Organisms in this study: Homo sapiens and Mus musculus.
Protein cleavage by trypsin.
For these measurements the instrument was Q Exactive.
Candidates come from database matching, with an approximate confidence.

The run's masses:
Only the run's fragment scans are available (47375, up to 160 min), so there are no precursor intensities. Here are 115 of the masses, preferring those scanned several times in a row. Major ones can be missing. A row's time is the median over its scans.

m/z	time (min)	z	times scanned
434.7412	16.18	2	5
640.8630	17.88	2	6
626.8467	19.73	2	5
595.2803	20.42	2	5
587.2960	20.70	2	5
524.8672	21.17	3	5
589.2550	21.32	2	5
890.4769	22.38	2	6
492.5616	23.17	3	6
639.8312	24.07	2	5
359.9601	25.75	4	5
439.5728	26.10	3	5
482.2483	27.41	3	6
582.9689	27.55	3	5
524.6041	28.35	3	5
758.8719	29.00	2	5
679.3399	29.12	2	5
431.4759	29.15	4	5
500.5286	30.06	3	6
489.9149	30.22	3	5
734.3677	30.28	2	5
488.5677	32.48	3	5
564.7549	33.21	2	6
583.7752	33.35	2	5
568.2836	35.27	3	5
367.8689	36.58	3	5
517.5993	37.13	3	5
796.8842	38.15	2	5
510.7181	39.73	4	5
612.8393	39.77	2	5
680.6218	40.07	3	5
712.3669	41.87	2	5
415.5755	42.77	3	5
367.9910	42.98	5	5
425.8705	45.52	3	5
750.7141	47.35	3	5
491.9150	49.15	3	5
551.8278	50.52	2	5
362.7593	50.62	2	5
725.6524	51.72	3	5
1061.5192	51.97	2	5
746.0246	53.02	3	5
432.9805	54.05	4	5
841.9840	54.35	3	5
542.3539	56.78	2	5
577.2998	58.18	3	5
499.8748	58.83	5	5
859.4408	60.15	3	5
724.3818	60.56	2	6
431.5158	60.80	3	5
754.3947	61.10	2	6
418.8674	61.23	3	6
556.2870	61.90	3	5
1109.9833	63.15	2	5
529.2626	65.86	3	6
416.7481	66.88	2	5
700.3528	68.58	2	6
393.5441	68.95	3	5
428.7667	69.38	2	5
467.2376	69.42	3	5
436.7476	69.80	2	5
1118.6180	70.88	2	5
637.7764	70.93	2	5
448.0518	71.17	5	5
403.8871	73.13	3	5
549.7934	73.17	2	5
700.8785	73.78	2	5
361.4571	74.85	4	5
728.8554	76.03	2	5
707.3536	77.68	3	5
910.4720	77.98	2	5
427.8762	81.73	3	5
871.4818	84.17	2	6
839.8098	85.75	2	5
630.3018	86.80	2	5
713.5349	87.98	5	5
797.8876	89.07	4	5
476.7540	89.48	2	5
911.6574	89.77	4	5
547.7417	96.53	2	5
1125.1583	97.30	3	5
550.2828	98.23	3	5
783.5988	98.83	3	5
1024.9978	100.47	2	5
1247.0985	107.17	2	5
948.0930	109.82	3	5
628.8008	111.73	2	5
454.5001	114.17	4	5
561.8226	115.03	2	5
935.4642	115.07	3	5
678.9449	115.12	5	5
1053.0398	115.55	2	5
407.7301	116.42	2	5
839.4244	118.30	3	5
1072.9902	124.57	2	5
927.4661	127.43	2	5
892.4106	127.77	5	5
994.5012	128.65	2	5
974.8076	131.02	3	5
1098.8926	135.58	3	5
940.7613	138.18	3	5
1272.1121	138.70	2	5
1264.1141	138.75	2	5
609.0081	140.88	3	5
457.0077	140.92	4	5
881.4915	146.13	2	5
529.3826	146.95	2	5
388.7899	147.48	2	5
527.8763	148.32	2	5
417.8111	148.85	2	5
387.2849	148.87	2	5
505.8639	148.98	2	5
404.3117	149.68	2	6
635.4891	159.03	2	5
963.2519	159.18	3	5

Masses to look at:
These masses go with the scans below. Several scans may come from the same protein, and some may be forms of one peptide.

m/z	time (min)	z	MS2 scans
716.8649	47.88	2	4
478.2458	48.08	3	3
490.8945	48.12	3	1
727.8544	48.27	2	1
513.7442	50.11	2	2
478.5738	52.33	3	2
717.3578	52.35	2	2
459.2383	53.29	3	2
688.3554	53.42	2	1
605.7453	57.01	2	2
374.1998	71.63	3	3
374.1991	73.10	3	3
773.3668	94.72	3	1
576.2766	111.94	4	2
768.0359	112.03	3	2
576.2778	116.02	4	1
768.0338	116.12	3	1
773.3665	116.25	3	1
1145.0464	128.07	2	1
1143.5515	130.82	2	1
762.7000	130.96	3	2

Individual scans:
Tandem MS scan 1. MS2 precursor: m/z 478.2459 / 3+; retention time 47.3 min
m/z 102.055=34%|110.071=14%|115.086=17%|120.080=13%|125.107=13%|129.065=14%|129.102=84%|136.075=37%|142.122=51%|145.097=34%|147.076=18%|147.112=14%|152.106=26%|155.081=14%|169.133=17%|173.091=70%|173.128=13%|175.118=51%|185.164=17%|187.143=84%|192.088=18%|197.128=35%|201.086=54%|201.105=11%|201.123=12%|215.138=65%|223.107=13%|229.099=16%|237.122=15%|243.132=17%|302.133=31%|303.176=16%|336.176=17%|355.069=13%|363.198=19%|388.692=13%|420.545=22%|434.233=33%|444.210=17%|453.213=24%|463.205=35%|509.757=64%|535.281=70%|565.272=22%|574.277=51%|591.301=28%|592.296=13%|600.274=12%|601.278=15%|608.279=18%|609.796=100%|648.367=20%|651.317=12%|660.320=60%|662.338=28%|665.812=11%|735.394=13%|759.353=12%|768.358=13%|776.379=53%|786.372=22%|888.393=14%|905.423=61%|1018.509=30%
Annotated peaks: 175.118 (y1); 303.176 (y2); 463.205 (y3); 591.301 (y4); 662.338 (y5); 776.379 (y6); 388.692 (y6 2+); 905.423 (y7); 453.213 (y7 2+); 1018.509 (y8); 509.757 (y8 2+); 574.277 (y9 2+); 609.796 (y10 2+); 660.320 (y11 2+); 215.138 (b2); 759.353 (y6-NH3); 888.393 (y7-NH3); 444.210 (y7-H2O 2+); 565.272 (y9-H2O 2+); 601.278 (y10-NH3 2+); 651.317 (y11-H2O 2+); 197.128 (b2-H2O); 187.143 (a2); 145.097 (int. TA-CO); 155.081 (int. TA-H2O); 173.091 (int. TA); 201.086 (int. AE); 243.132 (int. EI); 302.133 (int. TAE); 102.055 (immonium E)
Match: LTAEIENAKC[+57.0215]QR
How sure: 99%
Protein: Keratin, type II cuticular Hb5 (KRT85, P78386, Homo sapiens) (or a close relative), a common contaminant

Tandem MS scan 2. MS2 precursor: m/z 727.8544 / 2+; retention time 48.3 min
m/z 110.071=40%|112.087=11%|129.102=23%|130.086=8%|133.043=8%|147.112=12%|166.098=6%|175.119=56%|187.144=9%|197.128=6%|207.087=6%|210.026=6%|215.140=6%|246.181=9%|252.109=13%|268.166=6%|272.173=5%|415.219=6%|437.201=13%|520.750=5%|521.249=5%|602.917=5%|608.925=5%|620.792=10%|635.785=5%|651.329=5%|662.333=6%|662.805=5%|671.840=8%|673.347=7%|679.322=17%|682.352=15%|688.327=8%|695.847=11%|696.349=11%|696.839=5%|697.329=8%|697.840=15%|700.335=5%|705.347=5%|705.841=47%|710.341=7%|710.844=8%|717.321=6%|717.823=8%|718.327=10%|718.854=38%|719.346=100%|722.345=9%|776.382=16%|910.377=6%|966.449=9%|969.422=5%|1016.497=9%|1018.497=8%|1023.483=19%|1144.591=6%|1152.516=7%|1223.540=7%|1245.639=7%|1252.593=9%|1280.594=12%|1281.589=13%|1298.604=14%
Against scan 1, the neutral mass is about 21.98 Da heavier. Shared peaks include that scan's b2, y1, y5, y6 and y8. Shifted by that mass, divided by the ion's charge: scan 1's y10 2+ to 620.792.
Annotated peaks: 175.119 (y1); 662.333 (y5); 776.382 (y6); 1018.497 (y8); 620.792 (y10 2+); 215.140 (b2); 437.201 (b4); 679.322 (b6); 1152.516 (b10); 1280.594 (b11); 1223.540 (y10-NH3); 662.805 (y11-NH3 2+); 197.128 (b2-H2O); 268.166 (b3-H2O); 187.144 (a2); 651.329 (a6); 1252.593 (a11); 718.854 (precursor-H2O 2+); 719.346 (precursor-NH3 2+); 112.087 (immonium R-NH3); 133.043 (immonium C(cam)); 1281.589 (b11 isotope)
Match: LTAEIENAKC[+57.0215]QR + a sodium ion in place of a proton (+21.982 Da) (site open)
How sure: 90%
Protein: Keratin, type II cuticular Hb5 (KRT85, P78386, Homo sapiens) (or a close relative), a common contaminant

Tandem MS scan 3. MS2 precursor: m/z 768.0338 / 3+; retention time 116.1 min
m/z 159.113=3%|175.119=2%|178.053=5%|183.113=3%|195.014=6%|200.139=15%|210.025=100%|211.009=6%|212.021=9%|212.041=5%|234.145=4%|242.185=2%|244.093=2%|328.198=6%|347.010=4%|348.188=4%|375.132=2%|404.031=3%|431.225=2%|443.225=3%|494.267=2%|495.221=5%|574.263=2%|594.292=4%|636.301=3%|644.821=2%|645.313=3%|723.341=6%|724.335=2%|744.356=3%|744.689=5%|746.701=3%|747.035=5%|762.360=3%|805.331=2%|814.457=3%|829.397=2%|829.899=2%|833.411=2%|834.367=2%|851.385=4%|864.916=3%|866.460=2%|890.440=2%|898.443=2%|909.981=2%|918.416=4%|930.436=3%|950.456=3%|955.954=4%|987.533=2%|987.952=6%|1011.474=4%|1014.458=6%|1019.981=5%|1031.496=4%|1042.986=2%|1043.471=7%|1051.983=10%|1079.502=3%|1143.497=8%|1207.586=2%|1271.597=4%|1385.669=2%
Annotated peaks: 234.145 (y2); 348.188 (y3); 495.221 (y4); 594.292 (y5); 723.341 (y6); 851.385 (y7); 1014.458 (y8); 1143.497 (y9); 1271.597 (y10); 636.301 (y10 2+); 829.397 (y13 2+); 864.916 (y14 2+); 930.436 (y15 2+); 987.952 (y16 2+); 1051.983 (y17 2+); 744.356 (y18 3+); 200.139 (b2); 328.198 (b3); 443.225 (b4); 574.263 (b5); 805.331 (b7); 918.416 (b8); 1031.496 (b9); 644.821 (b11 2+); 431.225 (y4-CH4SO); 834.367 (y7-NH3); 950.456 (y8-CH4SO); 1079.502 (y9-CH4SO); 1207.586 (y10-CH4SO); 898.443 (y15-CH4SO 2+); 955.954 (y16-CH4SO 2+); 1019.981 (y17-CH4SO 2+); 1042.986 (y17-H2O 2+); 1043.471 (y17-NH3 2+); 183.113 (b2-NH3); 746.701 (precursor-CH4SO 3+); 762.360 (precursor-NH3 3+); 375.132 (int. QDM); 744.689 (y18 3+ isotope); 747.035 (precursor-CH4SO 3+ isotope); 829.899 (y13 2+ isotope)
Match: AKQDMAC[+57.0215]LLKEYQEVM[+15.9949]NSK
How sure: 99%
Protein: Keratin, type II cuticular Hb5 (KRT85, P78386, Homo sapiens) (or a close relative), a common contaminant

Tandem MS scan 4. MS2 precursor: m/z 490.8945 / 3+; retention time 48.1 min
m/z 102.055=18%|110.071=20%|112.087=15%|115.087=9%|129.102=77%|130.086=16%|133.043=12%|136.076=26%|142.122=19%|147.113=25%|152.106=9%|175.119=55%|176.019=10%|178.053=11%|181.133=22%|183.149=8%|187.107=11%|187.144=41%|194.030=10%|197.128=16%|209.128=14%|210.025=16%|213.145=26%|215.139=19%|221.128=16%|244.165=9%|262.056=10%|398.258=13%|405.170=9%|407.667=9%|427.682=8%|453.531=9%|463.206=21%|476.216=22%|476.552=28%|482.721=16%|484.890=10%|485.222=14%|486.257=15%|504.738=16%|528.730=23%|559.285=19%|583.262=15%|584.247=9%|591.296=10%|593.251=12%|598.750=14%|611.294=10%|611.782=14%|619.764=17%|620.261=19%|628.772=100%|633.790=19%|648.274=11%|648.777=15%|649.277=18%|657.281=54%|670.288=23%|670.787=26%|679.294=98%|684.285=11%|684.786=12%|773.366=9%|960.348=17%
Relative to scan 1, this peptide measures about 37.95 Da heavier. The peaks in common include that scan's b2, y1, y3 and y4. Moved by the same mass, divided by the ion's charge: scan 1's y8 2+ to 528.730, y9 2+ to 593.251, y10 2+ to 628.772, y11 2+ to 679.294.
Annotated peaks: 175.119 (y1); 463.206 (y3); 591.296 (y4); 528.730 (y8 2+); 593.251 (y9 2+); 628.772 (y10 2+); 679.294 (y11 2+); 215.139 (b2); 504.738 (b9 2+); 648.777 (b11 2+); 584.247 (y9-H2O 2+); 619.764 (y10-H2O 2+); 620.261 (y10-NH3 2+); 670.288 (y11-H2O 2+); 670.787 (y11-NH3 2+); 197.128 (b2-H2O); 187.144 (a2); 484.890 (precursor-H2O 3+); 485.222 (precursor-NH3 3+); 102.055 (immonium E); 112.087 (immonium R-NH3); 133.043 (immonium C(cam)); 649.277 (b11 2+ isotope)
Match: LTAEIENAKC[+57.0215]QR and a calcium ion in place of two protons (+37.947 Da), position not fixed by the fragments
How sure: 90%
Protein: Keratin, type II cuticular Hb5 (KRT85, P78386, Homo sapiens) (or a close relative), a common contaminant

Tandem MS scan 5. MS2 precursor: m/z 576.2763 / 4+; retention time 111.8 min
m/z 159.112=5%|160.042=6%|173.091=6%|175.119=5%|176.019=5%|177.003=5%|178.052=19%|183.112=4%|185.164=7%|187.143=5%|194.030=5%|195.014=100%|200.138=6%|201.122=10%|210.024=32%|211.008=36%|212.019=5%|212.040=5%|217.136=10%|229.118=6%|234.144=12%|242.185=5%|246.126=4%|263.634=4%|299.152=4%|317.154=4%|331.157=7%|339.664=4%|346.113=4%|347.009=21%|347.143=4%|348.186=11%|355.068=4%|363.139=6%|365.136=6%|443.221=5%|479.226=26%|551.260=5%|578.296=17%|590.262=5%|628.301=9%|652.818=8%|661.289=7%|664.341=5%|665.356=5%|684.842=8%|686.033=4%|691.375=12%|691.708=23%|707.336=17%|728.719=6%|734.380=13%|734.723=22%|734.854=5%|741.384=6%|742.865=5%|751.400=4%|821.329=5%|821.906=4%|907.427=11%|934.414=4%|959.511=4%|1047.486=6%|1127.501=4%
The same neutral mass as scan 3, in a different charge state, but 4 min earlier. A modification may sit on another residue here, which would move the fragments between the two sites. Recurring here: that scan's b2, b4, y2 and y3.
Annotated peaks: 234.144 (y2); 348.186 (y3); 479.226 (y4); 578.296 (y5); 707.336 (y6); 1127.501 (y9); 628.301 (y10 2+); 684.842 (y11 2+); 741.384 (y12 2+); 200.138 (b2); 443.221 (b4); 590.262 (b5); 661.289 (b6); 821.329 (b7); 934.414 (b8); 1047.486 (b9); 652.818 (b11 2+); 183.112 (b2-NH3)
Match: AKQDM[+15.9949]AC[+57.0215]LLKEYQEVMNSK
How sure: 99%
Protein: Keratin, type II cuticular Hb5 (KRT85, P78386, Homo sapiens) (or a close relative), a common contaminant

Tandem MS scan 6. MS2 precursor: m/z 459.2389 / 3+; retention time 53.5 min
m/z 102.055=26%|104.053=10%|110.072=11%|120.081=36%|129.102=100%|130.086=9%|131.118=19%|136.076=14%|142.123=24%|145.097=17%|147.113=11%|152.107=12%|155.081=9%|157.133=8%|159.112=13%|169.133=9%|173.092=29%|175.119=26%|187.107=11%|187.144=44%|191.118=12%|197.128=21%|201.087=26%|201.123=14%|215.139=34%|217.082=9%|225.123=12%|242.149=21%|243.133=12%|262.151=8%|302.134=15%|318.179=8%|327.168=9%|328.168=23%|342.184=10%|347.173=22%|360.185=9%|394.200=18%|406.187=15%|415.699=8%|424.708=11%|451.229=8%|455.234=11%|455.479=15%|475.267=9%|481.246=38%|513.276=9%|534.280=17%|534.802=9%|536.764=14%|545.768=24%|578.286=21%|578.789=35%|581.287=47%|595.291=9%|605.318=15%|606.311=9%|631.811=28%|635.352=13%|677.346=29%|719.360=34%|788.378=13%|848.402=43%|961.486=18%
Compared with scan 1, this peptide measures about 57.02 Da lighter. Recurring here: scan 1's b2 and y1. Shifted by that mass, divided by the ion's charge: that scan's y3 to 406.187, y4 to 534.280, y5 to 605.318, y6 to 719.360, y6 2+ to 360.185.
Annotated peaks: 175.119 (y1); 406.187 (y3); 534.280 (y4); 605.318 (y5); 719.360 (y6); 360.185 (y6 2+); 848.402 (y7); 424.708 (y7 2+); 961.486 (y8); 481.246 (y8 2+); 545.768 (y9 2+); 581.287 (y10 2+); 631.811 (y11 2+); 215.139 (b2); 415.699 (y7-H2O 2+); 536.764 (y9-H2O 2+); 197.128 (b2-H2O); 187.144 (a2); 302.134 (int. TAE); 102.055 (immonium E)
Match: LTAEIENAKCQR
How sure: 99%
Protein: Keratin, type II cuticular Hb5 (KRT85, P78386, Homo sapiens) (or a close relative), a common contaminant

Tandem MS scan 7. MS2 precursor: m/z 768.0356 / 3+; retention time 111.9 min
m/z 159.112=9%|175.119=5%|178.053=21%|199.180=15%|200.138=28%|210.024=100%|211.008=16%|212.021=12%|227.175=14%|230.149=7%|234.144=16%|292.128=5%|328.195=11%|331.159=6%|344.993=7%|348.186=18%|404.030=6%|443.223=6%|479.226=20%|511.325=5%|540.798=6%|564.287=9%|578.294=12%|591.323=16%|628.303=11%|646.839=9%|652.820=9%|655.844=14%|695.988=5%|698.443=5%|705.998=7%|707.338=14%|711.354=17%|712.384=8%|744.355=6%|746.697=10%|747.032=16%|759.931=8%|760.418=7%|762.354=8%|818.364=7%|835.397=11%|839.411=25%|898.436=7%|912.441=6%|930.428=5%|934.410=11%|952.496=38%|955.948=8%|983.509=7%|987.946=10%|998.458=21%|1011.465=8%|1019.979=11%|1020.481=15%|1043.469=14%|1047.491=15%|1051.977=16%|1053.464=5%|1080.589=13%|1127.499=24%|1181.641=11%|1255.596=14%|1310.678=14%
The same precursor as scan 3, but 4 min earlier. A modification may sit on another residue here, which would move the fragments between the two sites. Shared peaks include scan 3's b3, b4, y2, y3, y15 2+, y16 2+, y17 2+ and y18 3+.
Annotated peaks: 234.144 (y2); 348.186 (y3); 479.226 (y4); 578.294 (y5); 707.338 (y6); 835.397 (y7); 998.458 (y8); 1127.499 (y9); 1255.596 (y10); 628.303 (y10 2+); 930.428 (y15 2+); 987.946 (y16 2+); 1051.977 (y17 2+); 744.355 (y18 3+); 200.138 (b2); 328.195 (b3); 443.223 (b4); 934.410 (b8); 1047.491 (b9); 652.820 (b11 2+); 912.441 (b15 2+); 331.159 (y3-NH3); 818.364 (y7-NH3); 898.436 (y15-CH4SO 2+); 955.948 (y16-CH4SO 2+); 1019.979 (y17-CH4SO 2+); 1043.469 (y17-NH3 2+); 746.697 (precursor-CH4SO 3+); 762.354 (precursor-NH3 3+); 747.032 (precursor-CH4SO 3+ isotope); 1020.481 (y17-CH4SO 2+ isotope)
Match: AKQDM[+15.9949]AC[+57.0215]LLKEYQEVMNSK
How sure: 99%
Protein: Keratin, type II cuticular Hb5 (KRT85, P78386, Homo sapiens) (or a close relative), a common contaminant
Probable second peptide in the scan: LLETKLQFFQNR [z=2] - 175.119 (y1); 227.175 (b2); 564.287 (y4); 698.443 (b6); 711.354 (y5); 839.411 (y6); 952.496 (y7); 1080.589 (y8); 1181.641 (y9); 1310.678 (y10)

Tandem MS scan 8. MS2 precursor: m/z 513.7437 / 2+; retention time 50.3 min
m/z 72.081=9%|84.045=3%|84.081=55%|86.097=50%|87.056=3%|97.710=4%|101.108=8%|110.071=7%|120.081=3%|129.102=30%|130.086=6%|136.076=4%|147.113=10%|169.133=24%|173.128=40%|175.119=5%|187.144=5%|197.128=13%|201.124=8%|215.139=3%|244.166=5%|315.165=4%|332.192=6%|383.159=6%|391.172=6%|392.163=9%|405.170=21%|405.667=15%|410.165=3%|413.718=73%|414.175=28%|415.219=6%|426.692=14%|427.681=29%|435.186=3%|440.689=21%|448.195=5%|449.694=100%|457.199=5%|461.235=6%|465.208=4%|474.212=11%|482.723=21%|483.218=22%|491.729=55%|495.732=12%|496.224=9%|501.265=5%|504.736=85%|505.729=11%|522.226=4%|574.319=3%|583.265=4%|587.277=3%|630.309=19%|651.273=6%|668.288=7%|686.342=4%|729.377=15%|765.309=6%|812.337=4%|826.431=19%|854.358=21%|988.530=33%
Relative to scan 4, the neutral mass is about 444.19 Da lighter. Recurring here: scan 4's b2. Shifted by that mass, divided by the ion's charge: scan 4's y4 to 147.113 (y1 here), y11 2+ to 457.199 (y8 2+ here).
Annotated peaks: 147.113 (y1); 332.192 (y3); 461.235 (y4); 574.319 (y5); 812.337 (y7); 457.199 (y8 2+); 215.139 (b2); 129.102 (y1-H2O); 130.086 (y1-NH3); 201.124 (y2-NH3); 315.165 (y3-NH3); 448.195 (y8-H2O 2+); 197.128 (b2-H2O); 187.144 (a2); 504.736 (precursor-H2O 2+); 84.045 (immonium E-H2O); 84.081 (immonium K-NH3); 86.097 (immonium L/I); 87.056 (immonium N); 101.108 (immonium K)
Match: LTAEIENAK with a calcium ion in place of two protons (+37.947 Da) (unlocalised)
How sure: 75%
Protein: Keratin, type II cuticular Hb5 (KRT85, P78386, Homo sapiens) (or a close relative), a common contaminant, if the peptide is right

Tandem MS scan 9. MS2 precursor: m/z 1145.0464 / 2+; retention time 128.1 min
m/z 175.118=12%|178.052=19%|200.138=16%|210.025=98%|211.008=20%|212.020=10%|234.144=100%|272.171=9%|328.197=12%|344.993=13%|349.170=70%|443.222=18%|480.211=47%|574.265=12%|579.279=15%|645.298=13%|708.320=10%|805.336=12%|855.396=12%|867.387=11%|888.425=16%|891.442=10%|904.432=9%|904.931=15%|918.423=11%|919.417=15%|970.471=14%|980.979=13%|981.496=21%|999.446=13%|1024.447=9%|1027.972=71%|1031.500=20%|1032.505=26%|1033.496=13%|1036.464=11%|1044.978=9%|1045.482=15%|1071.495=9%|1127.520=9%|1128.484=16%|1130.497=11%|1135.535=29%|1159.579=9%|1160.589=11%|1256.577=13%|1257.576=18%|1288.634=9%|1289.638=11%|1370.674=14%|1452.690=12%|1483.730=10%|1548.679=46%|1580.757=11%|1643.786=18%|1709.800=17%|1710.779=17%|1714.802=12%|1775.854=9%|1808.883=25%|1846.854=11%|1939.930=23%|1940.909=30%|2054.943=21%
Annotated peaks: 234.144 (y2); 349.170 (y3); 480.211 (y4); 579.279 (y5); 708.320 (y6); 999.446 (y8); 1128.484 (y9); 1256.577 (y10); 200.138 (b2); 328.197 (b3); 443.222 (b4); 574.265 (b5); 645.298 (b6); 805.336 (b7); 918.423 (b8); 1031.500 (b9); 1288.634 (b11); 904.432 (b15 2+); 1135.535 (precursor-NH3 2+); 904.931 (b15 2+ isotope); 1032.505 (b9 isotope); 1257.576 (y10 isotope); 1289.638 (b11 isotope)
Match: AKQDMAC[+57.0215]LLKEYQEVMN[+0.9840]SK via the M+2 peak
How sure: 90%
Protein: Keratin, type II cuticular Hb5 (KRT85, P78386, Homo sapiens) (or a close relative), a common contaminant

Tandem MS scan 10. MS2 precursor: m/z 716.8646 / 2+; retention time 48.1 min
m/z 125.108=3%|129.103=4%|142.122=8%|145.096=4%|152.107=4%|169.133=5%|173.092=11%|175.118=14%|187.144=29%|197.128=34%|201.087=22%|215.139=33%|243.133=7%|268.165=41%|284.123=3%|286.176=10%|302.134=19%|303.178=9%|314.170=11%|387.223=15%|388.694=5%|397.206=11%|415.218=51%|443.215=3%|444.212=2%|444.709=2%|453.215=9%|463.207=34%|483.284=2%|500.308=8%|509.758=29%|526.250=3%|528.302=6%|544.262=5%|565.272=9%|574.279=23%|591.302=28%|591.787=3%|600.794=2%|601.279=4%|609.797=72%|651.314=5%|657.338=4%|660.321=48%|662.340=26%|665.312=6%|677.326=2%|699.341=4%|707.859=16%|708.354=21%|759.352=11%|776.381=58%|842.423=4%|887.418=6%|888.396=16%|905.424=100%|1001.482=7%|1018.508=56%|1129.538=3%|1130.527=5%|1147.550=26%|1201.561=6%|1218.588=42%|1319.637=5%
The same neutral mass as scan 1, in a different charge state. The peaks in common include that scan's y6 2+, y7, y7 2+, y8, y8 2+, y9 2+, y10 2+ and y11 2+.
Annotated peaks: 175.118 (y1); 303.178 (y2); 463.207 (y3); 591.302 (y4); 662.340 (y5); 776.381 (y6); 388.694 (y6 2+); 905.424 (y7); 453.215 (y7 2+); 1018.508 (y8); 509.758 (y8 2+); 1147.550 (y9); 574.279 (y9 2+); 1218.588 (y10); 609.797 (y10 2+); 1319.637 (y11); 660.321 (y11 2+); 215.139 (b2); 286.176 (b3); 415.218 (b4); 528.302 (b5); 657.338 (b6); 842.423 (b8); 759.352 (y6-NH3); 887.418 (y7-H2O); 888.396 (y7-NH3); 444.212 (y7-H2O 2+); 1001.482 (y8-NH3); 1129.538 (y9-H2O); 1130.527 (y9-NH3); 565.272 (y9-H2O 2+); 1201.561 (y10-NH3); 600.794 (y10-H2O 2+); 601.279 (y10-NH3 2+); 651.314 (y11-H2O 2+); 197.128 (b2-H2O); 268.165 (b3-H2O); 397.206 (b4-H2O); 187.144 (a2); 387.223 (a4); 500.308 (a5); 707.859 (precursor-H2O 2+); 708.354 (precursor-NH3 2+); 145.096 (int. TA-CO); 173.092 (int. TA); 201.087 (int. AE); 243.133 (int. EI); 284.123 (int. TAE-H2O); 302.134 (int. TAE); 314.170 (int. AEI); 443.215 (int. AEIE)
Match: LTAEIENAKC[+57.0215]QR
How sure: 99%
Protein: Keratin, type II cuticular Hb5 (KRT85, P78386, Homo sapiens) (or a close relative), a common contaminant

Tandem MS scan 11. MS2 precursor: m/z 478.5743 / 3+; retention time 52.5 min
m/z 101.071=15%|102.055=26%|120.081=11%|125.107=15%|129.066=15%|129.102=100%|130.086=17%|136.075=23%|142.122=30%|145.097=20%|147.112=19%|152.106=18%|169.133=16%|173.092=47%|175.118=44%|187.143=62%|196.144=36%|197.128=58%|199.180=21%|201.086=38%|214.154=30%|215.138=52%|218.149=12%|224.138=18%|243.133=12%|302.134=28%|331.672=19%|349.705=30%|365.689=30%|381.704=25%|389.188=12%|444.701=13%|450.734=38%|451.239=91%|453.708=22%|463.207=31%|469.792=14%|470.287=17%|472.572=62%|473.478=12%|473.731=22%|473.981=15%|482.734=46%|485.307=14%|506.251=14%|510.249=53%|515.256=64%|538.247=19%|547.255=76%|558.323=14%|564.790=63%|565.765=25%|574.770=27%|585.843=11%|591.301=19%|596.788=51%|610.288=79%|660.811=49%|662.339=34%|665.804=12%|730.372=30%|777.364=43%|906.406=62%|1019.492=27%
Compared with scan 1, this peptide measures about 0.99 Da heavier. Shared peaks include that scan's b2, y1, y3, y4 and y5. Shifted by that mass, divided by the ion's charge: that scan's y6 to 777.364, y6 2+ to 389.188, y7 to 906.406, y7 2+ to 453.708, y8 to 1019.492.
Annotated peaks: 175.118 (y1); 463.207 (y3); 591.301 (y4); 662.339 (y5); 331.672 (y5 2+); 777.364 (y6); 389.188 (y6 2+); 906.406 (y7); 453.708 (y7 2+); 1019.492 (y8); 510.249 (y8 2+); 574.770 (y9 2+); 610.288 (y10 2+); 660.811 (y11 2+); 215.138 (b2); 444.701 (y7-H2O 2+); 565.765 (y9-H2O 2+); 197.128 (b2-H2O); 187.143 (a2); 472.572 (precursor-H2O 3+); 302.134 (int. TAE); 101.071 (immonium Q); 102.055 (immonium E)
Match: LTAEIEN[+0.9840]AKC[+57.0215]QR
How sure: 99%
Protein: Keratin, type II cuticular Hb5 (KRT85, P78386, Homo sapiens) (or a close relative), a common contaminant

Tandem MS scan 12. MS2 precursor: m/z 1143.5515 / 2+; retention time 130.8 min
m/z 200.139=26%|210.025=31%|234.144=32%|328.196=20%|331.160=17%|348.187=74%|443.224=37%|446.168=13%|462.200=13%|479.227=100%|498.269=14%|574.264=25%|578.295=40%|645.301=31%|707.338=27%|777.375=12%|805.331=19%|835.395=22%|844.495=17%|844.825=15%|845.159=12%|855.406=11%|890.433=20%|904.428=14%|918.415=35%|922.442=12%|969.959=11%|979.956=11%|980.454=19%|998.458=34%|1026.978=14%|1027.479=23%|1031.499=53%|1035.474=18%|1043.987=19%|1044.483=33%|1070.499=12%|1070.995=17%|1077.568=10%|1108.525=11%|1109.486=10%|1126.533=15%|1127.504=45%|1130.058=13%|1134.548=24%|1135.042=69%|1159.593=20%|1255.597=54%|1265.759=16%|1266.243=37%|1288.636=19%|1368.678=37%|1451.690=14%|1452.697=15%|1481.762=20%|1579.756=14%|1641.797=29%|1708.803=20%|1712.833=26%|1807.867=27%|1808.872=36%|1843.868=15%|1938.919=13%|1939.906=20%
Against scan 5, this peptide measures about 15.99 Da lighter. The peaks in common include that scan's b2, b4, y2, y3, y4, y5, y6 and y9. Shifted by that mass: scan 5's b5 to 574.264, b6 to 645.301, b7 to 805.331, b8 to 918.415, b9 to 1031.499.
Annotated peaks: 234.144 (y2); 348.187 (y3); 479.227 (y4); 578.295 (y5); 707.338 (y6); 835.395 (y7); 998.458 (y8); 1127.504 (y9); 1255.597 (y10); 1368.678 (y11); 1481.762 (y12); 1641.797 (y13); 1712.833 (y14); 1843.868 (y15); 922.442 (y15 2+); 979.956 (y16 2+); 1043.987 (y17 2+); 200.139 (b2); 328.196 (b3); 443.224 (b4); 574.264 (b5); 645.301 (b6); 805.331 (b7); 918.415 (b8); 1031.499 (b9); 1159.593 (b10); 1288.636 (b11); 1451.690 (b12); 1579.756 (b13); 1708.803 (b14); 1807.867 (b15); 1938.919 (b16); 969.959 (b16 2+); 1026.978 (b17 2+); 1070.499 (b18 2+); 331.160 (y3-NH3); 462.200 (y4-NH3); 980.454 (y8-H2O); 1109.486 (y9-H2O); 1035.474 (y17-NH3 2+); 1134.548 (precursor-H2O 2+); 1135.042 (precursor-NH3 2+); 446.168 (int. QDMA); 1027.479 (b17 2+ isotope); 1044.483 (y17 2+ isotope); 1070.995 (b18 2+ isotope); 1452.697 (b12 isotope); 1808.872 (b15 isotope); 1939.906 (b16 isotope)
Match: AKQDMAC[+57.0215]LLKEYQEVMNSK
How sure: 99%
Protein: Keratin, type II cuticular Hb5 (KRT85, P78386, Homo sapiens) (or a close relative), a common contaminant

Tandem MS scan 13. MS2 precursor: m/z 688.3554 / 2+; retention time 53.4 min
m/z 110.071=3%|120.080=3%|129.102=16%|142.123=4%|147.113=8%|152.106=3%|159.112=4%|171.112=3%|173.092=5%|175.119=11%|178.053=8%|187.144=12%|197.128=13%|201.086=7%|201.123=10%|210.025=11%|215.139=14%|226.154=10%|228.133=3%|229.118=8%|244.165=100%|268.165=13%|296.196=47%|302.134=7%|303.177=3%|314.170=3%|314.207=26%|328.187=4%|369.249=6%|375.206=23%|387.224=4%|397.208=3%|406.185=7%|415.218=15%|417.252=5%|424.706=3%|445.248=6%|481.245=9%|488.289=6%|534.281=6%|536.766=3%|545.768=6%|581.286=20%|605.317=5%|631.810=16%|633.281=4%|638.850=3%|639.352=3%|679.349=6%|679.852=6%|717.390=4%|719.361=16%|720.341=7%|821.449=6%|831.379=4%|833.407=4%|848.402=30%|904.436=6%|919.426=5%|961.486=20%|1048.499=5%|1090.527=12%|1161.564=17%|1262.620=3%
Same neutral mass as scan 6, at another charge and at about the same time. The peaks in common include scan 6's y6, y7, y7 2+, y8, y8 2+, y9 2+, y10 2+ and y11 2+.
Annotated peaks: 175.119 (y1); 303.177 (y2); 406.185 (y3); 534.281 (y4); 605.317 (y5); 719.361 (y6); 848.402 (y7); 424.706 (y7 2+); 961.486 (y8); 481.245 (y8 2+); 1090.527 (y9); 545.768 (y9 2+); 1161.564 (y10); 581.286 (y10 2+); 1262.620 (y11); 631.810 (y11 2+); 215.139 (b2); 415.218 (b4); 831.379 (y7-NH3); 536.766 (y9-H2O 2+); 197.128 (b2-H2O); 268.165 (b3-H2O); 397.208 (b4-H2O); 187.144 (a2); 387.224 (a4); 679.349 (precursor-H2O 2+); 173.092 (int. TA); 201.086 (int. AE); 302.134 (int. TAE); 314.170 (int. AEI); 679.852 (precursor-H2O 2+ isotope)
Match: LTAEIENAKCQR
How sure: 99%
Protein: Keratin, type II cuticular Hb5 (KRT85, P78386, Homo sapiens) (or a close relative), a common contaminant

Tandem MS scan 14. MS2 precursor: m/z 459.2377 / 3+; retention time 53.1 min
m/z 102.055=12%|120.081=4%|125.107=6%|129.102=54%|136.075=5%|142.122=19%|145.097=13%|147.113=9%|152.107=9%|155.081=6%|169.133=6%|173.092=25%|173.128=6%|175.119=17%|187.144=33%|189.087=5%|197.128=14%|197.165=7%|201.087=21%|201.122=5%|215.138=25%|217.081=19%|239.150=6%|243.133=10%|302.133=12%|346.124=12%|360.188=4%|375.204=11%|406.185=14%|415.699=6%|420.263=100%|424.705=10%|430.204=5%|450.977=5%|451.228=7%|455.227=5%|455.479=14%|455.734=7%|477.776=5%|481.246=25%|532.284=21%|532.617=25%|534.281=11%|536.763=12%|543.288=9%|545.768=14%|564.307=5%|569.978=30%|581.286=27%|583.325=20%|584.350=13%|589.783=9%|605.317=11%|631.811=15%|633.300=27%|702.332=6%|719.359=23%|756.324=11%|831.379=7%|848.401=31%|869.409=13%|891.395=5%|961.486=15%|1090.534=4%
Same precursor as scan 6 and at about the same time. Shared peaks include scan 6's y6, y7, y7 2+, y8, y8 2+, y9 2+, y10 2+ and y11 2+.
Annotated peaks: 175.119 (y1); 406.185 (y3); 534.281 (y4); 605.317 (y5); 719.359 (y6); 848.401 (y7); 424.705 (y7 2+); 961.486 (y8); 481.246 (y8 2+); 1090.534 (y9); 545.768 (y9 2+); 581.286 (y10 2+); 631.811 (y11 2+); 215.138 (b2); 702.332 (y6-NH3); 831.379 (y7-NH3); 415.699 (y7-H2O 2+); 536.763 (y9-H2O 2+); 197.128 (b2-H2O); 187.144 (a2); 302.133 (int. TAE); 102.055 (immonium E)
Match: LTAEIENAKCQR
How sure: 99%
Protein: Keratin, type II cuticular Hb5 (KRT85, P78386, Homo sapiens) (or a close relative), a common contaminant

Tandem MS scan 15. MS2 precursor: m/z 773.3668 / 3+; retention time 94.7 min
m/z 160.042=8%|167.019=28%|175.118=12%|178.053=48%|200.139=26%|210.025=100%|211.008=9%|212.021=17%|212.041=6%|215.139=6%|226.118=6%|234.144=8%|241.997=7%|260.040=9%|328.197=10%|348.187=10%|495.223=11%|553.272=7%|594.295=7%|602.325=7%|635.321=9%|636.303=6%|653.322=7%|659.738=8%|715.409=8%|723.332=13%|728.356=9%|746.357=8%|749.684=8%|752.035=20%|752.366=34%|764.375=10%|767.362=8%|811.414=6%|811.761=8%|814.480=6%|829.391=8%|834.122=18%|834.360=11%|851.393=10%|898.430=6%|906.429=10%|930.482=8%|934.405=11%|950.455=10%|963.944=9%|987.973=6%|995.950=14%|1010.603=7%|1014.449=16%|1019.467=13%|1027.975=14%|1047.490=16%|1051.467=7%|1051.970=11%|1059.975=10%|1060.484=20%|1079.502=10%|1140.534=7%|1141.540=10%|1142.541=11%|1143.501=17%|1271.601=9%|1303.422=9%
Compared with scan 7, this peptide measures about 15.99 Da heavier. Recurring here: scan 7's b2, b3, b8, b9, y2 and y3. Moved by the same mass: scan 7's y4 to 495.223, y5 to 594.295, y6 to 723.332, y7 to 851.393, y8 to 1014.449.
Annotated peaks: 234.144 (y2); 348.187 (y3); 495.223 (y4); 594.295 (y5); 723.332 (y6); 851.393 (y7); 1014.449 (y8); 1143.501 (y9); 1271.601 (y10); 636.303 (y10 2+); 829.391 (y13 2+); 995.950 (y16 2+); 1059.975 (y17 2+); 749.684 (y18 3+); 200.139 (b2); 328.197 (b3); 934.405 (b8); 1047.490 (b9); 834.360 (y7-NH3); 950.455 (y8-CH4SO); 1079.502 (y9-CH4SO); 963.944 (y16-CH4SO 2+); 1027.975 (y17-CH4SO 2+); 1051.467 (y17-NH3 2+); 752.035 (precursor-CH4SO 3+); 767.362 (precursor-H2O 3+); 752.366 (precursor-CH4SO 3+ isotope); 1051.970 (y17-NH3 2+ isotope); 1060.484 (y17 2+ isotope)
Match: AKQDM[+15.9949]AC[+57.0215]LLKEYQEVM[+15.9949]NSK
How sure: 99%
Protein: Keratin, type II cuticular Hb5 (KRT85, P78386, Homo sapiens) (or a close relative), a common contaminant

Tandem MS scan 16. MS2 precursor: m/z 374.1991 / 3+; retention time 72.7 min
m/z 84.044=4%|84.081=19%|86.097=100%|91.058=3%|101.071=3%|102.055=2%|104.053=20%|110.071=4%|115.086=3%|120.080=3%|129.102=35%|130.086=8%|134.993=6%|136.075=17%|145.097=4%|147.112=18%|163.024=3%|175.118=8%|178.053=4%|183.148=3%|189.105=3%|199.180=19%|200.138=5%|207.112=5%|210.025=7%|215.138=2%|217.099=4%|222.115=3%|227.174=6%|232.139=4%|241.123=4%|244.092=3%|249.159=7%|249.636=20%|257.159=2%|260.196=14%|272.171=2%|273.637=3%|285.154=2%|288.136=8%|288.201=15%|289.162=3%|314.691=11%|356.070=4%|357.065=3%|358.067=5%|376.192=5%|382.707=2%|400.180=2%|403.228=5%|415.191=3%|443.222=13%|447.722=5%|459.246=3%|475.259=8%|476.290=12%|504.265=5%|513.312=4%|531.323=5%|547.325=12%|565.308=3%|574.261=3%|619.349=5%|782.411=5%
Against scan 12, the neutral mass is about 1165.51 Da lighter. Shared peaks include that scan's b2, b4 and b5. Shifted by that mass: that scan's y13 to 476.290 (y4 here), y14 to 547.325 (y5 here).
Annotated peaks: 147.112 (y1); 260.196 (y2); 476.290 (y4); 547.325 (y5); 200.138 (b2); 443.222 (b4); 222.115 (b4 2+); 574.261 (b5); 129.102 (y1-H2O); 130.086 (y1-NH3); 288.136 (int. ACL); 84.044 (immonium Q-NH3); 84.081 (immonium K-NH3); 86.097 (immonium L/I); 101.071 (immonium Q); 104.053 (immonium M)
Match: AKQDMACLLK
How sure: 99%
Protein: Keratin, type II cuticular Hb5 (KRT85, P78386, Homo sapiens) (or a close relative), a common contaminant

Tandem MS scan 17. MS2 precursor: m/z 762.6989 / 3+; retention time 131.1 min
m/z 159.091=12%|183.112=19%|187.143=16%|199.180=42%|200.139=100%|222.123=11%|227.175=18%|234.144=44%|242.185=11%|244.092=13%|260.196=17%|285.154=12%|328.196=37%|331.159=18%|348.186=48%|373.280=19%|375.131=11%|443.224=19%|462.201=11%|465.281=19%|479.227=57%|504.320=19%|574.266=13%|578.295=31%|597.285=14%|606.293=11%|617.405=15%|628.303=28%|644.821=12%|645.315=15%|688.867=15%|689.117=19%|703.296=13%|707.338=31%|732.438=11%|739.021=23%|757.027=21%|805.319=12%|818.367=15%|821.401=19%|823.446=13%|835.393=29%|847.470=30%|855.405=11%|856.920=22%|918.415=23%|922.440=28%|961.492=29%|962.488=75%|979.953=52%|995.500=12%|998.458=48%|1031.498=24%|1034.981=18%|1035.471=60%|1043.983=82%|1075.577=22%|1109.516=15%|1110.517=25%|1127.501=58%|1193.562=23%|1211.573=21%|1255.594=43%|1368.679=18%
Same neutral mass as scan 12, at another charge and at about the same time. Shared peaks include scan 12's y7, y8, y9, y10, y11, y15 2+, y16 2+ and y17 2+.
Annotated peaks: 234.144 (y2); 348.186 (y3); 479.227 (y4); 578.295 (y5); 707.338 (y6); 835.393 (y7); 998.458 (y8); 1127.501 (y9); 1255.594 (y10); 628.303 (y10 2+); 1368.679 (y11); 821.401 (y13 2+); 856.920 (y14 2+); 922.440 (y15 2+); 979.953 (y16 2+); 1043.983 (y17 2+); 739.021 (y18 3+); 200.139 (b2); 328.196 (b3); 443.224 (b4); 574.266 (b5); 918.415 (b8); 1031.498 (b9); 644.821 (b11 2+); 331.159 (y3-NH3); 462.201 (y4-NH3); 818.367 (y7-NH3); 1034.981 (y17-H2O 2+); 1035.471 (y17-NH3 2+); 183.112 (b2-NH3); 757.027 (precursor-NH3 3+); 242.185 (int. LK); 244.092 (int. QD); 375.131 (int. QDM)
Match: AKQDMAC[+57.0215]LLKEYQEVMNSK
How sure: 90%
Protein: Keratin, type II cuticular Hb5 (KRT85, P78386, Homo sapiens) (or a close relative), a common contaminant
Probable second peptide in the scan: IITHPNFNGNTLDNDIMLIK [z=3] - 227.175 (b2); 260.196 (y2); 373.280 (y3); 465.281 (b4); 504.320 (y4); 617.405 (y5); 823.446 (b7)

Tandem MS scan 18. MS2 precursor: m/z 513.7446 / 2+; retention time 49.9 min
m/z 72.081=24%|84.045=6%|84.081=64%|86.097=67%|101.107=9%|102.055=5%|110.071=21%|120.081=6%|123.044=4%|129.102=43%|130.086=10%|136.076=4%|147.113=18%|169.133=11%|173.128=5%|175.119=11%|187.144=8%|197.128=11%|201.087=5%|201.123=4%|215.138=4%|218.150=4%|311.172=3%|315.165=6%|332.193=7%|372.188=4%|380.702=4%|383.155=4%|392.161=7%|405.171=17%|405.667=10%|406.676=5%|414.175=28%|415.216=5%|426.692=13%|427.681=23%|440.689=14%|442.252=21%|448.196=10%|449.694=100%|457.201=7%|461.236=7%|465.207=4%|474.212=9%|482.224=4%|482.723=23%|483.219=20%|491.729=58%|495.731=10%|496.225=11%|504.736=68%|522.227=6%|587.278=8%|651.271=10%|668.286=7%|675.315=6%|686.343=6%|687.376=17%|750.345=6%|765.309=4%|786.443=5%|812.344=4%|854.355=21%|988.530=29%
Compared with scan 4, the neutral mass is about 444.19 Da lighter. The peaks in common include scan 4's b2. Shifted by that mass, divided by the ion's charge: scan 4's y4 to 147.113 (y1 here), y10 2+ to 406.676 (y7 2+ here), y11 2+ to 457.201 (y8 2+ here).
Annotated peaks: 147.113 (y1); 218.150 (y2); 332.193 (y3); 812.344 (y7); 406.676 (y7 2+); 457.201 (y8 2+); 215.138 (b2); 415.216 (b4); 129.102 (y1-H2O); 130.086 (y1-NH3); 201.123 (y2-NH3); 315.165 (y3-NH3); 448.196 (y8-H2O 2+); 197.128 (b2-H2O); 187.144 (a2); 504.736 (precursor-H2O 2+); 84.045 (immonium E-H2O); 84.081 (immonium K-NH3); 86.097 (immonium L/I); 101.107 (immonium K); 102.055 (immonium E)
Match: LTAEIENAK, carrying a calcium ion in place of two protons (+37.947 Da) at an undetermined site
How sure: 75%
Protein: Keratin, type II cuticular Hb5 (KRT85, P78386, Homo sapiens) (or a close relative), a common contaminant, if the peptide is right

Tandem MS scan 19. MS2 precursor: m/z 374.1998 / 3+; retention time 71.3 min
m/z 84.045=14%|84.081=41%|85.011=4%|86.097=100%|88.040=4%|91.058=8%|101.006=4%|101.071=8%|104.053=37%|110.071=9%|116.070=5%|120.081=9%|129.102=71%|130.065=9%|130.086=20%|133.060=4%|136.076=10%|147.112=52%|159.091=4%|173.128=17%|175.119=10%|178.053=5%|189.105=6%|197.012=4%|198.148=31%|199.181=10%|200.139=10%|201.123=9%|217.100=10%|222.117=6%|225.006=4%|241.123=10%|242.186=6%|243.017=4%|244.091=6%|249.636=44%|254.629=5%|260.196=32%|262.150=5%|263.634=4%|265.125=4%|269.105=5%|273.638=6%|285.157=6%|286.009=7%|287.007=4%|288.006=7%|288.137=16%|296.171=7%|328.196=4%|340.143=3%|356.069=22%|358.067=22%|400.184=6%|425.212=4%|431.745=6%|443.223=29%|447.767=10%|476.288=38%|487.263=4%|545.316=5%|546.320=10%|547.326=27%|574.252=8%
Same precursor as scan 16. Shared peaks include that scan's b2, b4, b4 2+, y1, y2, y4 and y5.
Annotated peaks: 147.112 (y1); 260.196 (y2); 476.288 (y4); 547.326 (y5); 200.139 (b2); 328.196 (b3); 443.223 (b4); 222.117 (b4 2+); 129.102 (y1-H2O); 130.086 (y1-NH3); 242.186 (y2-H2O); 425.212 (b4-H2O); 288.137 (int. ACL); 84.045 (immonium Q-NH3); 84.081 (immonium K-NH3); 86.097 (immonium L/I); 88.040 (immonium D); 101.071 (immonium Q); 104.053 (immonium M)
Match: AKQDMACLLK
How sure: 99%
Protein: Keratin, type II cuticular Hb5 (KRT85, P78386, Homo sapiens) (or a close relative), a common contaminant

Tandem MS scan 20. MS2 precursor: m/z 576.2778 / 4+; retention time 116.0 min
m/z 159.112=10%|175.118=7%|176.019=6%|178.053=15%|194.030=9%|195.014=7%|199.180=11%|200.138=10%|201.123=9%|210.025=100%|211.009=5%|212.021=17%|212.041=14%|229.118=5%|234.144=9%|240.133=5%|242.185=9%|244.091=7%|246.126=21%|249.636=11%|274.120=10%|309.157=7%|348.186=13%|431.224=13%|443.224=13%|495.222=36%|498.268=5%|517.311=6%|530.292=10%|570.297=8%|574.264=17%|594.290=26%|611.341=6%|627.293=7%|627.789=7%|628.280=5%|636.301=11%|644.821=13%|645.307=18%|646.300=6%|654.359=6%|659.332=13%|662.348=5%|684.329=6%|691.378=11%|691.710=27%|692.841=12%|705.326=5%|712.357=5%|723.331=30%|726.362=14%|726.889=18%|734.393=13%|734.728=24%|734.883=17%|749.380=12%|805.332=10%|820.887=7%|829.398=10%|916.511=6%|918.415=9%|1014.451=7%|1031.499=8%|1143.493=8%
The same neutral mass as scan 3, in a different charge state and at about the same time. Recurring here: that scan's y3, y4, y5, y6, y8, y9, y10 2+ and y13 2+.
Annotated peaks: 234.144 (y2); 348.186 (y3); 495.222 (y4); 594.290 (y5); 723.331 (y6); 1014.451 (y8); 1143.493 (y9); 636.301 (y10 2+); 692.841 (y11 2+); 749.380 (y12 2+); 829.398 (y13 2+); 200.138 (b2); 443.224 (b4); 574.264 (b5); 805.332 (b7); 918.415 (b8); 1031.499 (b9); 644.821 (b11 2+); 431.224 (y4-CH4SO); 530.292 (y5-CH4SO); 659.332 (y6-CH4SO); 705.326 (y6-H2O); 627.789 (y10-NH3 2+); 684.329 (y11-NH3 2+); 820.887 (y13-NH3 2+); 627.293 (b6-H2O); 628.280 (b6-NH3)
Match: AKQDMAC[+57.0215]LLKEYQEVM[+15.9949]NSK
How sure: 99%
Protein: Keratin, type II cuticular Hb5 (KRT85, P78386, Homo sapiens) (or a close relative), a common contaminant

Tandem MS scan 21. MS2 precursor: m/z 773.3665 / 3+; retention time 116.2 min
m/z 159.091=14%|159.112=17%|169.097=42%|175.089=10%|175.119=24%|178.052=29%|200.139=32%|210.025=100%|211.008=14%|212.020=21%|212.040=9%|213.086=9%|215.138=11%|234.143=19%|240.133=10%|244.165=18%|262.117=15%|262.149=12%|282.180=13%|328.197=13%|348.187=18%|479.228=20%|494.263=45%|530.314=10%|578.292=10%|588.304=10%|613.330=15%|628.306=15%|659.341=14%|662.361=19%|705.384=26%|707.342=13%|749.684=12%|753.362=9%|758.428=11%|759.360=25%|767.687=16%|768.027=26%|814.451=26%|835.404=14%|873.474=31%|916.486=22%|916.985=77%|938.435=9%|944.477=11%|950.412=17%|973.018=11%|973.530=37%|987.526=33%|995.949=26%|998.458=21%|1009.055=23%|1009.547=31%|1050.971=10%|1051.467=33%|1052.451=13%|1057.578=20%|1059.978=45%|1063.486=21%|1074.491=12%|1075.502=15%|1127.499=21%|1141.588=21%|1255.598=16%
Relative to scan 12, this peptide measures about 31.99 Da heavier. The peaks in common include scan 12's y3, y4, y5, y6, y7, y8, y9 and y10. Moved by the same mass, divided by the ion's charge: that scan's b8 to 950.412, b9 to 1063.486, y15 2+ to 938.435, y16 2+ to 995.949, y17 2+ to 1059.978.
Annotated peaks: 234.143 (y2); 348.187 (y3); 479.228 (y4); 578.292 (y5); 707.342 (y6); 835.404 (y7); 998.458 (y8); 1127.499 (y9); 1255.598 (y10); 628.306 (y10 2+); 938.435 (y15 2+); 995.949 (y16 2+); 1059.978 (y17 2+); 749.684 (y18 3+); 200.139 (b2); 328.197 (b3); 950.412 (b8); 1063.486 (b9); 1050.971 (y17-H2O 2+); 1051.467 (y17-NH3 2+); 767.687 (precursor-NH3 3+); 768.027 (precursor-NH3 3+ isotope)
Match: AKQDM[+31.9898]AC[+57.0215]LLKEYQEVMNSK
How sure: 90%
Protein: Keratin, type II cuticular Hb5 (KRT85, P78386, Homo sapiens) (or a close relative), a common contaminant

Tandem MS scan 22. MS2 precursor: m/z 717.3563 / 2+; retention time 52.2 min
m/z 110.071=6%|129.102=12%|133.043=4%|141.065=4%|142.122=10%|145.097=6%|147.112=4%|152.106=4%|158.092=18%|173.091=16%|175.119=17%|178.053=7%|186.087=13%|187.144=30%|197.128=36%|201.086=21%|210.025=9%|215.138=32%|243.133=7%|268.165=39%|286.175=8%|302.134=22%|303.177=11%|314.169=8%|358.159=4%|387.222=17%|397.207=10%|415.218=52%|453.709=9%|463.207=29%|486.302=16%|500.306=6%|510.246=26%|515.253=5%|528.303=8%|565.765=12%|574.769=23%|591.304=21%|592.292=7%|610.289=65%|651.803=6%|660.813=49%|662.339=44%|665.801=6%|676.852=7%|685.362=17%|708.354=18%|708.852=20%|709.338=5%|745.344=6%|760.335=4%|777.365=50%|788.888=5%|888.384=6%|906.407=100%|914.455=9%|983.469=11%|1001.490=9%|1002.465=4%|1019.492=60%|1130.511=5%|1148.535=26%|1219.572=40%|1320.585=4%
The same neutral mass as scan 11, in a different charge state and at about the same time. The peaks in common include scan 11's y6, y7, y7 2+, y8, y8 2+, y9 2+, y10 2+ and y11 2+.
Annotated peaks: 175.119 (y1); 303.177 (y2); 463.207 (y3); 591.304 (y4); 662.339 (y5); 777.365 (y6); 906.407 (y7); 453.709 (y7 2+); 1019.492 (y8); 510.246 (y8 2+); 1148.535 (y9); 574.769 (y9 2+); 1219.572 (y10); 610.289 (y10 2+); 660.813 (y11 2+); 215.138 (b2); 286.175 (b3); 415.218 (b4); 528.303 (b5); 158.092 (y1-NH3); 760.335 (y6-NH3); 1001.490 (y8-H2O); 1002.465 (y8-NH3); 565.765 (y9-H2O 2+); 651.803 (y11-H2O 2+); 197.128 (b2-H2O); 268.165 (b3-H2O); 397.207 (b4-H2O); 187.144 (a2); 387.222 (a4); 500.306 (a5); 708.354 (precursor-H2O 2+); 145.097 (int. TA-CO); 173.091 (int. TA); 201.086 (int. AE); 243.133 (int. EI); 302.134 (int. TAE); 314.169 (int. AEI); 358.159 (int. IEN[+0.9840]); 133.043 (immonium C(cam)); 708.852 (precursor-H2O 2+ isotope)
Match: LTAEIEN[+0.9840]AKC[+57.0215]QR
How sure: 99%
Protein: Keratin, type II cuticular Hb5 (KRT85, P78386, Homo sapiens) (or a close relative), a common contaminant

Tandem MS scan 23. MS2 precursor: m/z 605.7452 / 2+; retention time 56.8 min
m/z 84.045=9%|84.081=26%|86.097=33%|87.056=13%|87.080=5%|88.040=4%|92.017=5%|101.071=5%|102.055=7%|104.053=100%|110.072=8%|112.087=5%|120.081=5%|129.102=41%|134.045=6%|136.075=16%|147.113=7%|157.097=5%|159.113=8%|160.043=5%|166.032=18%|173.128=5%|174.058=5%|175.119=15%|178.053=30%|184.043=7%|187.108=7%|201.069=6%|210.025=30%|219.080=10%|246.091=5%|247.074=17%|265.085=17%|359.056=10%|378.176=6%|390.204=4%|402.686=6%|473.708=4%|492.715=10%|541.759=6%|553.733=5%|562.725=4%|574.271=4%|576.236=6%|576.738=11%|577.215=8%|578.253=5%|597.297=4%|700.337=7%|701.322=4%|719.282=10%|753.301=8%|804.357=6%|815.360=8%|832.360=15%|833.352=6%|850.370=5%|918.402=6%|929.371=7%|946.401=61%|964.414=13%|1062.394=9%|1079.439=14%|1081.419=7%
Annotated peaks: 134.045 (y1); 265.085 (y2); 850.370 (y7); 964.414 (y8); 1079.439 (y9); 247.074 (b2); 719.282 (b6); 832.360 (b7); 946.401 (b8); 473.708 (b8 2+); 833.352 (y7-NH3); 929.371 (b8-NH3); 219.080 (a2); 918.402 (a8); 246.091 (int. NM); 86.097 (immonium L/I); 87.056 (immonium N); 88.040 (immonium D); 104.053 (immonium M); 112.087 (immonium R-NH3)
Match: MDNSRDLNMD
How sure: 99%
Protein: Keratin, type II cuticular Hb5 (KRT85, P78386, Homo sapiens) (or a close relative), a common contaminant

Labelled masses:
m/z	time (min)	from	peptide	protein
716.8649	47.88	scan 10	LTAEIENAKC[+57.0215]QR	KRT85 of Homo sapiens (or a close relative), a contaminant
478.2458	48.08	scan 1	LTAEIENAKC[+57.0215]QR	KRT85 of Homo sapiens (or a close relative), a contaminant
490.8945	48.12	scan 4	LTAEIENAKC[+57.0215]QR, carrying a calcium ion in place of two protons (+37.947 Da) at an undetermined site	KRT85 of Homo sapiens (or a close relative), a contaminant
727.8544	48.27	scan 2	LTAEIENAKC[+57.0215]QR with a sodium ion in place of a proton (+21.982 Da); the site is not settled	KRT85 of Homo sapiens (or a close relative), a contaminant
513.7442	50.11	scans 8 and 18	LTAEIENAK with a calcium ion in place of two protons (+37.947 Da); the site is not settled (uncertain)	KRT85 of Homo sapiens (or a close relative), a contaminant, if the peptide is right
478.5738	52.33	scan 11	LTAEIEN[+0.9840]AKC[+57.0215]QR	KRT85 of Homo sapiens (or a close relative), a contaminant
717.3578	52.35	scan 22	LTAEIEN[+0.9840]AKC[+57.0215]QR	KRT85 of Homo sapiens (or a close relative), a contaminant
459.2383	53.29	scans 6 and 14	LTAEIENAKCQR	KRT85 of Homo sapiens (or a close relative), a contaminant
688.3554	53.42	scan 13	LTAEIENAKCQR	KRT85 of Homo sapiens (or a close relative), a contaminant
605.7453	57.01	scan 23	MDNSRDLNMD	KRT85 of Homo sapiens (or a close relative), a contaminant
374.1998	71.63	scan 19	AKQDMACLLK	KRT85 of Homo sapiens (or a close relative), a contaminant
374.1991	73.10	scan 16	AKQDMACLLK	KRT85 of Homo sapiens (or a close relative), a contaminant
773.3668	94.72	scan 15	AKQDM[+15.9949]AC[+57.0215]LLKEYQEVM[+15.9949]NSK	KRT85 of Homo sapiens (or a close relative), a contaminant
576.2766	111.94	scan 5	AKQDM[+15.9949]AC[+57.0215]LLKEYQEVMNSK	KRT85 of Homo sapiens (or a close relative), a contaminant
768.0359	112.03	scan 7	AKQDM[+15.9949]AC[+57.0215]LLKEYQEVMNSK	KRT85 of Homo sapiens (or a close relative), a contaminant
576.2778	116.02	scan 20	AKQDMAC[+57.0215]LLKEYQEVM[+15.9949]NSK	KRT85 of Homo sapiens (or a close relative), a contaminant
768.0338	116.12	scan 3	AKQDMAC[+57.0215]LLKEYQEVM[+15.9949]NSK	KRT85 of Homo sapiens (or a close relative), a contaminant
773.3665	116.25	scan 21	AKQDM[+31.9898]AC[+57.0215]LLKEYQEVMNSK	KRT85 of Homo sapiens (or a close relative), a contaminant
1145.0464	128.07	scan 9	AKQDMAC[+57.0215]LLKEYQEVMN[+0.9840]SK via the M+2 peak	KRT85 of Homo sapiens (or a close relative), a contaminant
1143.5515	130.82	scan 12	AKQDMAC[+57.0215]LLKEYQEVMNSK	KRT85 of Homo sapiens (or a close relative), a contaminant
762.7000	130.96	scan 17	AKQDMAC[+57.0215]LLKEYQEVMNSK	KRT85 of Homo sapiens (or a close relative), a contaminant

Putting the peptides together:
- Scans 1, 2, 3, 4, 5, 6, 7, 9, 10, 11, 12, 13, 14, 15, 16, 17, 19, 20, 21, 22 and 23: 4 peptides of Keratin, type II cuticular Hb5 (KRT85, P78386, Homo sapiens), a common contaminant. These scans cover residues 280-289, 349-360 and 395-413 of its 507 residues. 3 of the peptides could also come from a close relative. Scans 8 and 18 may belong here too.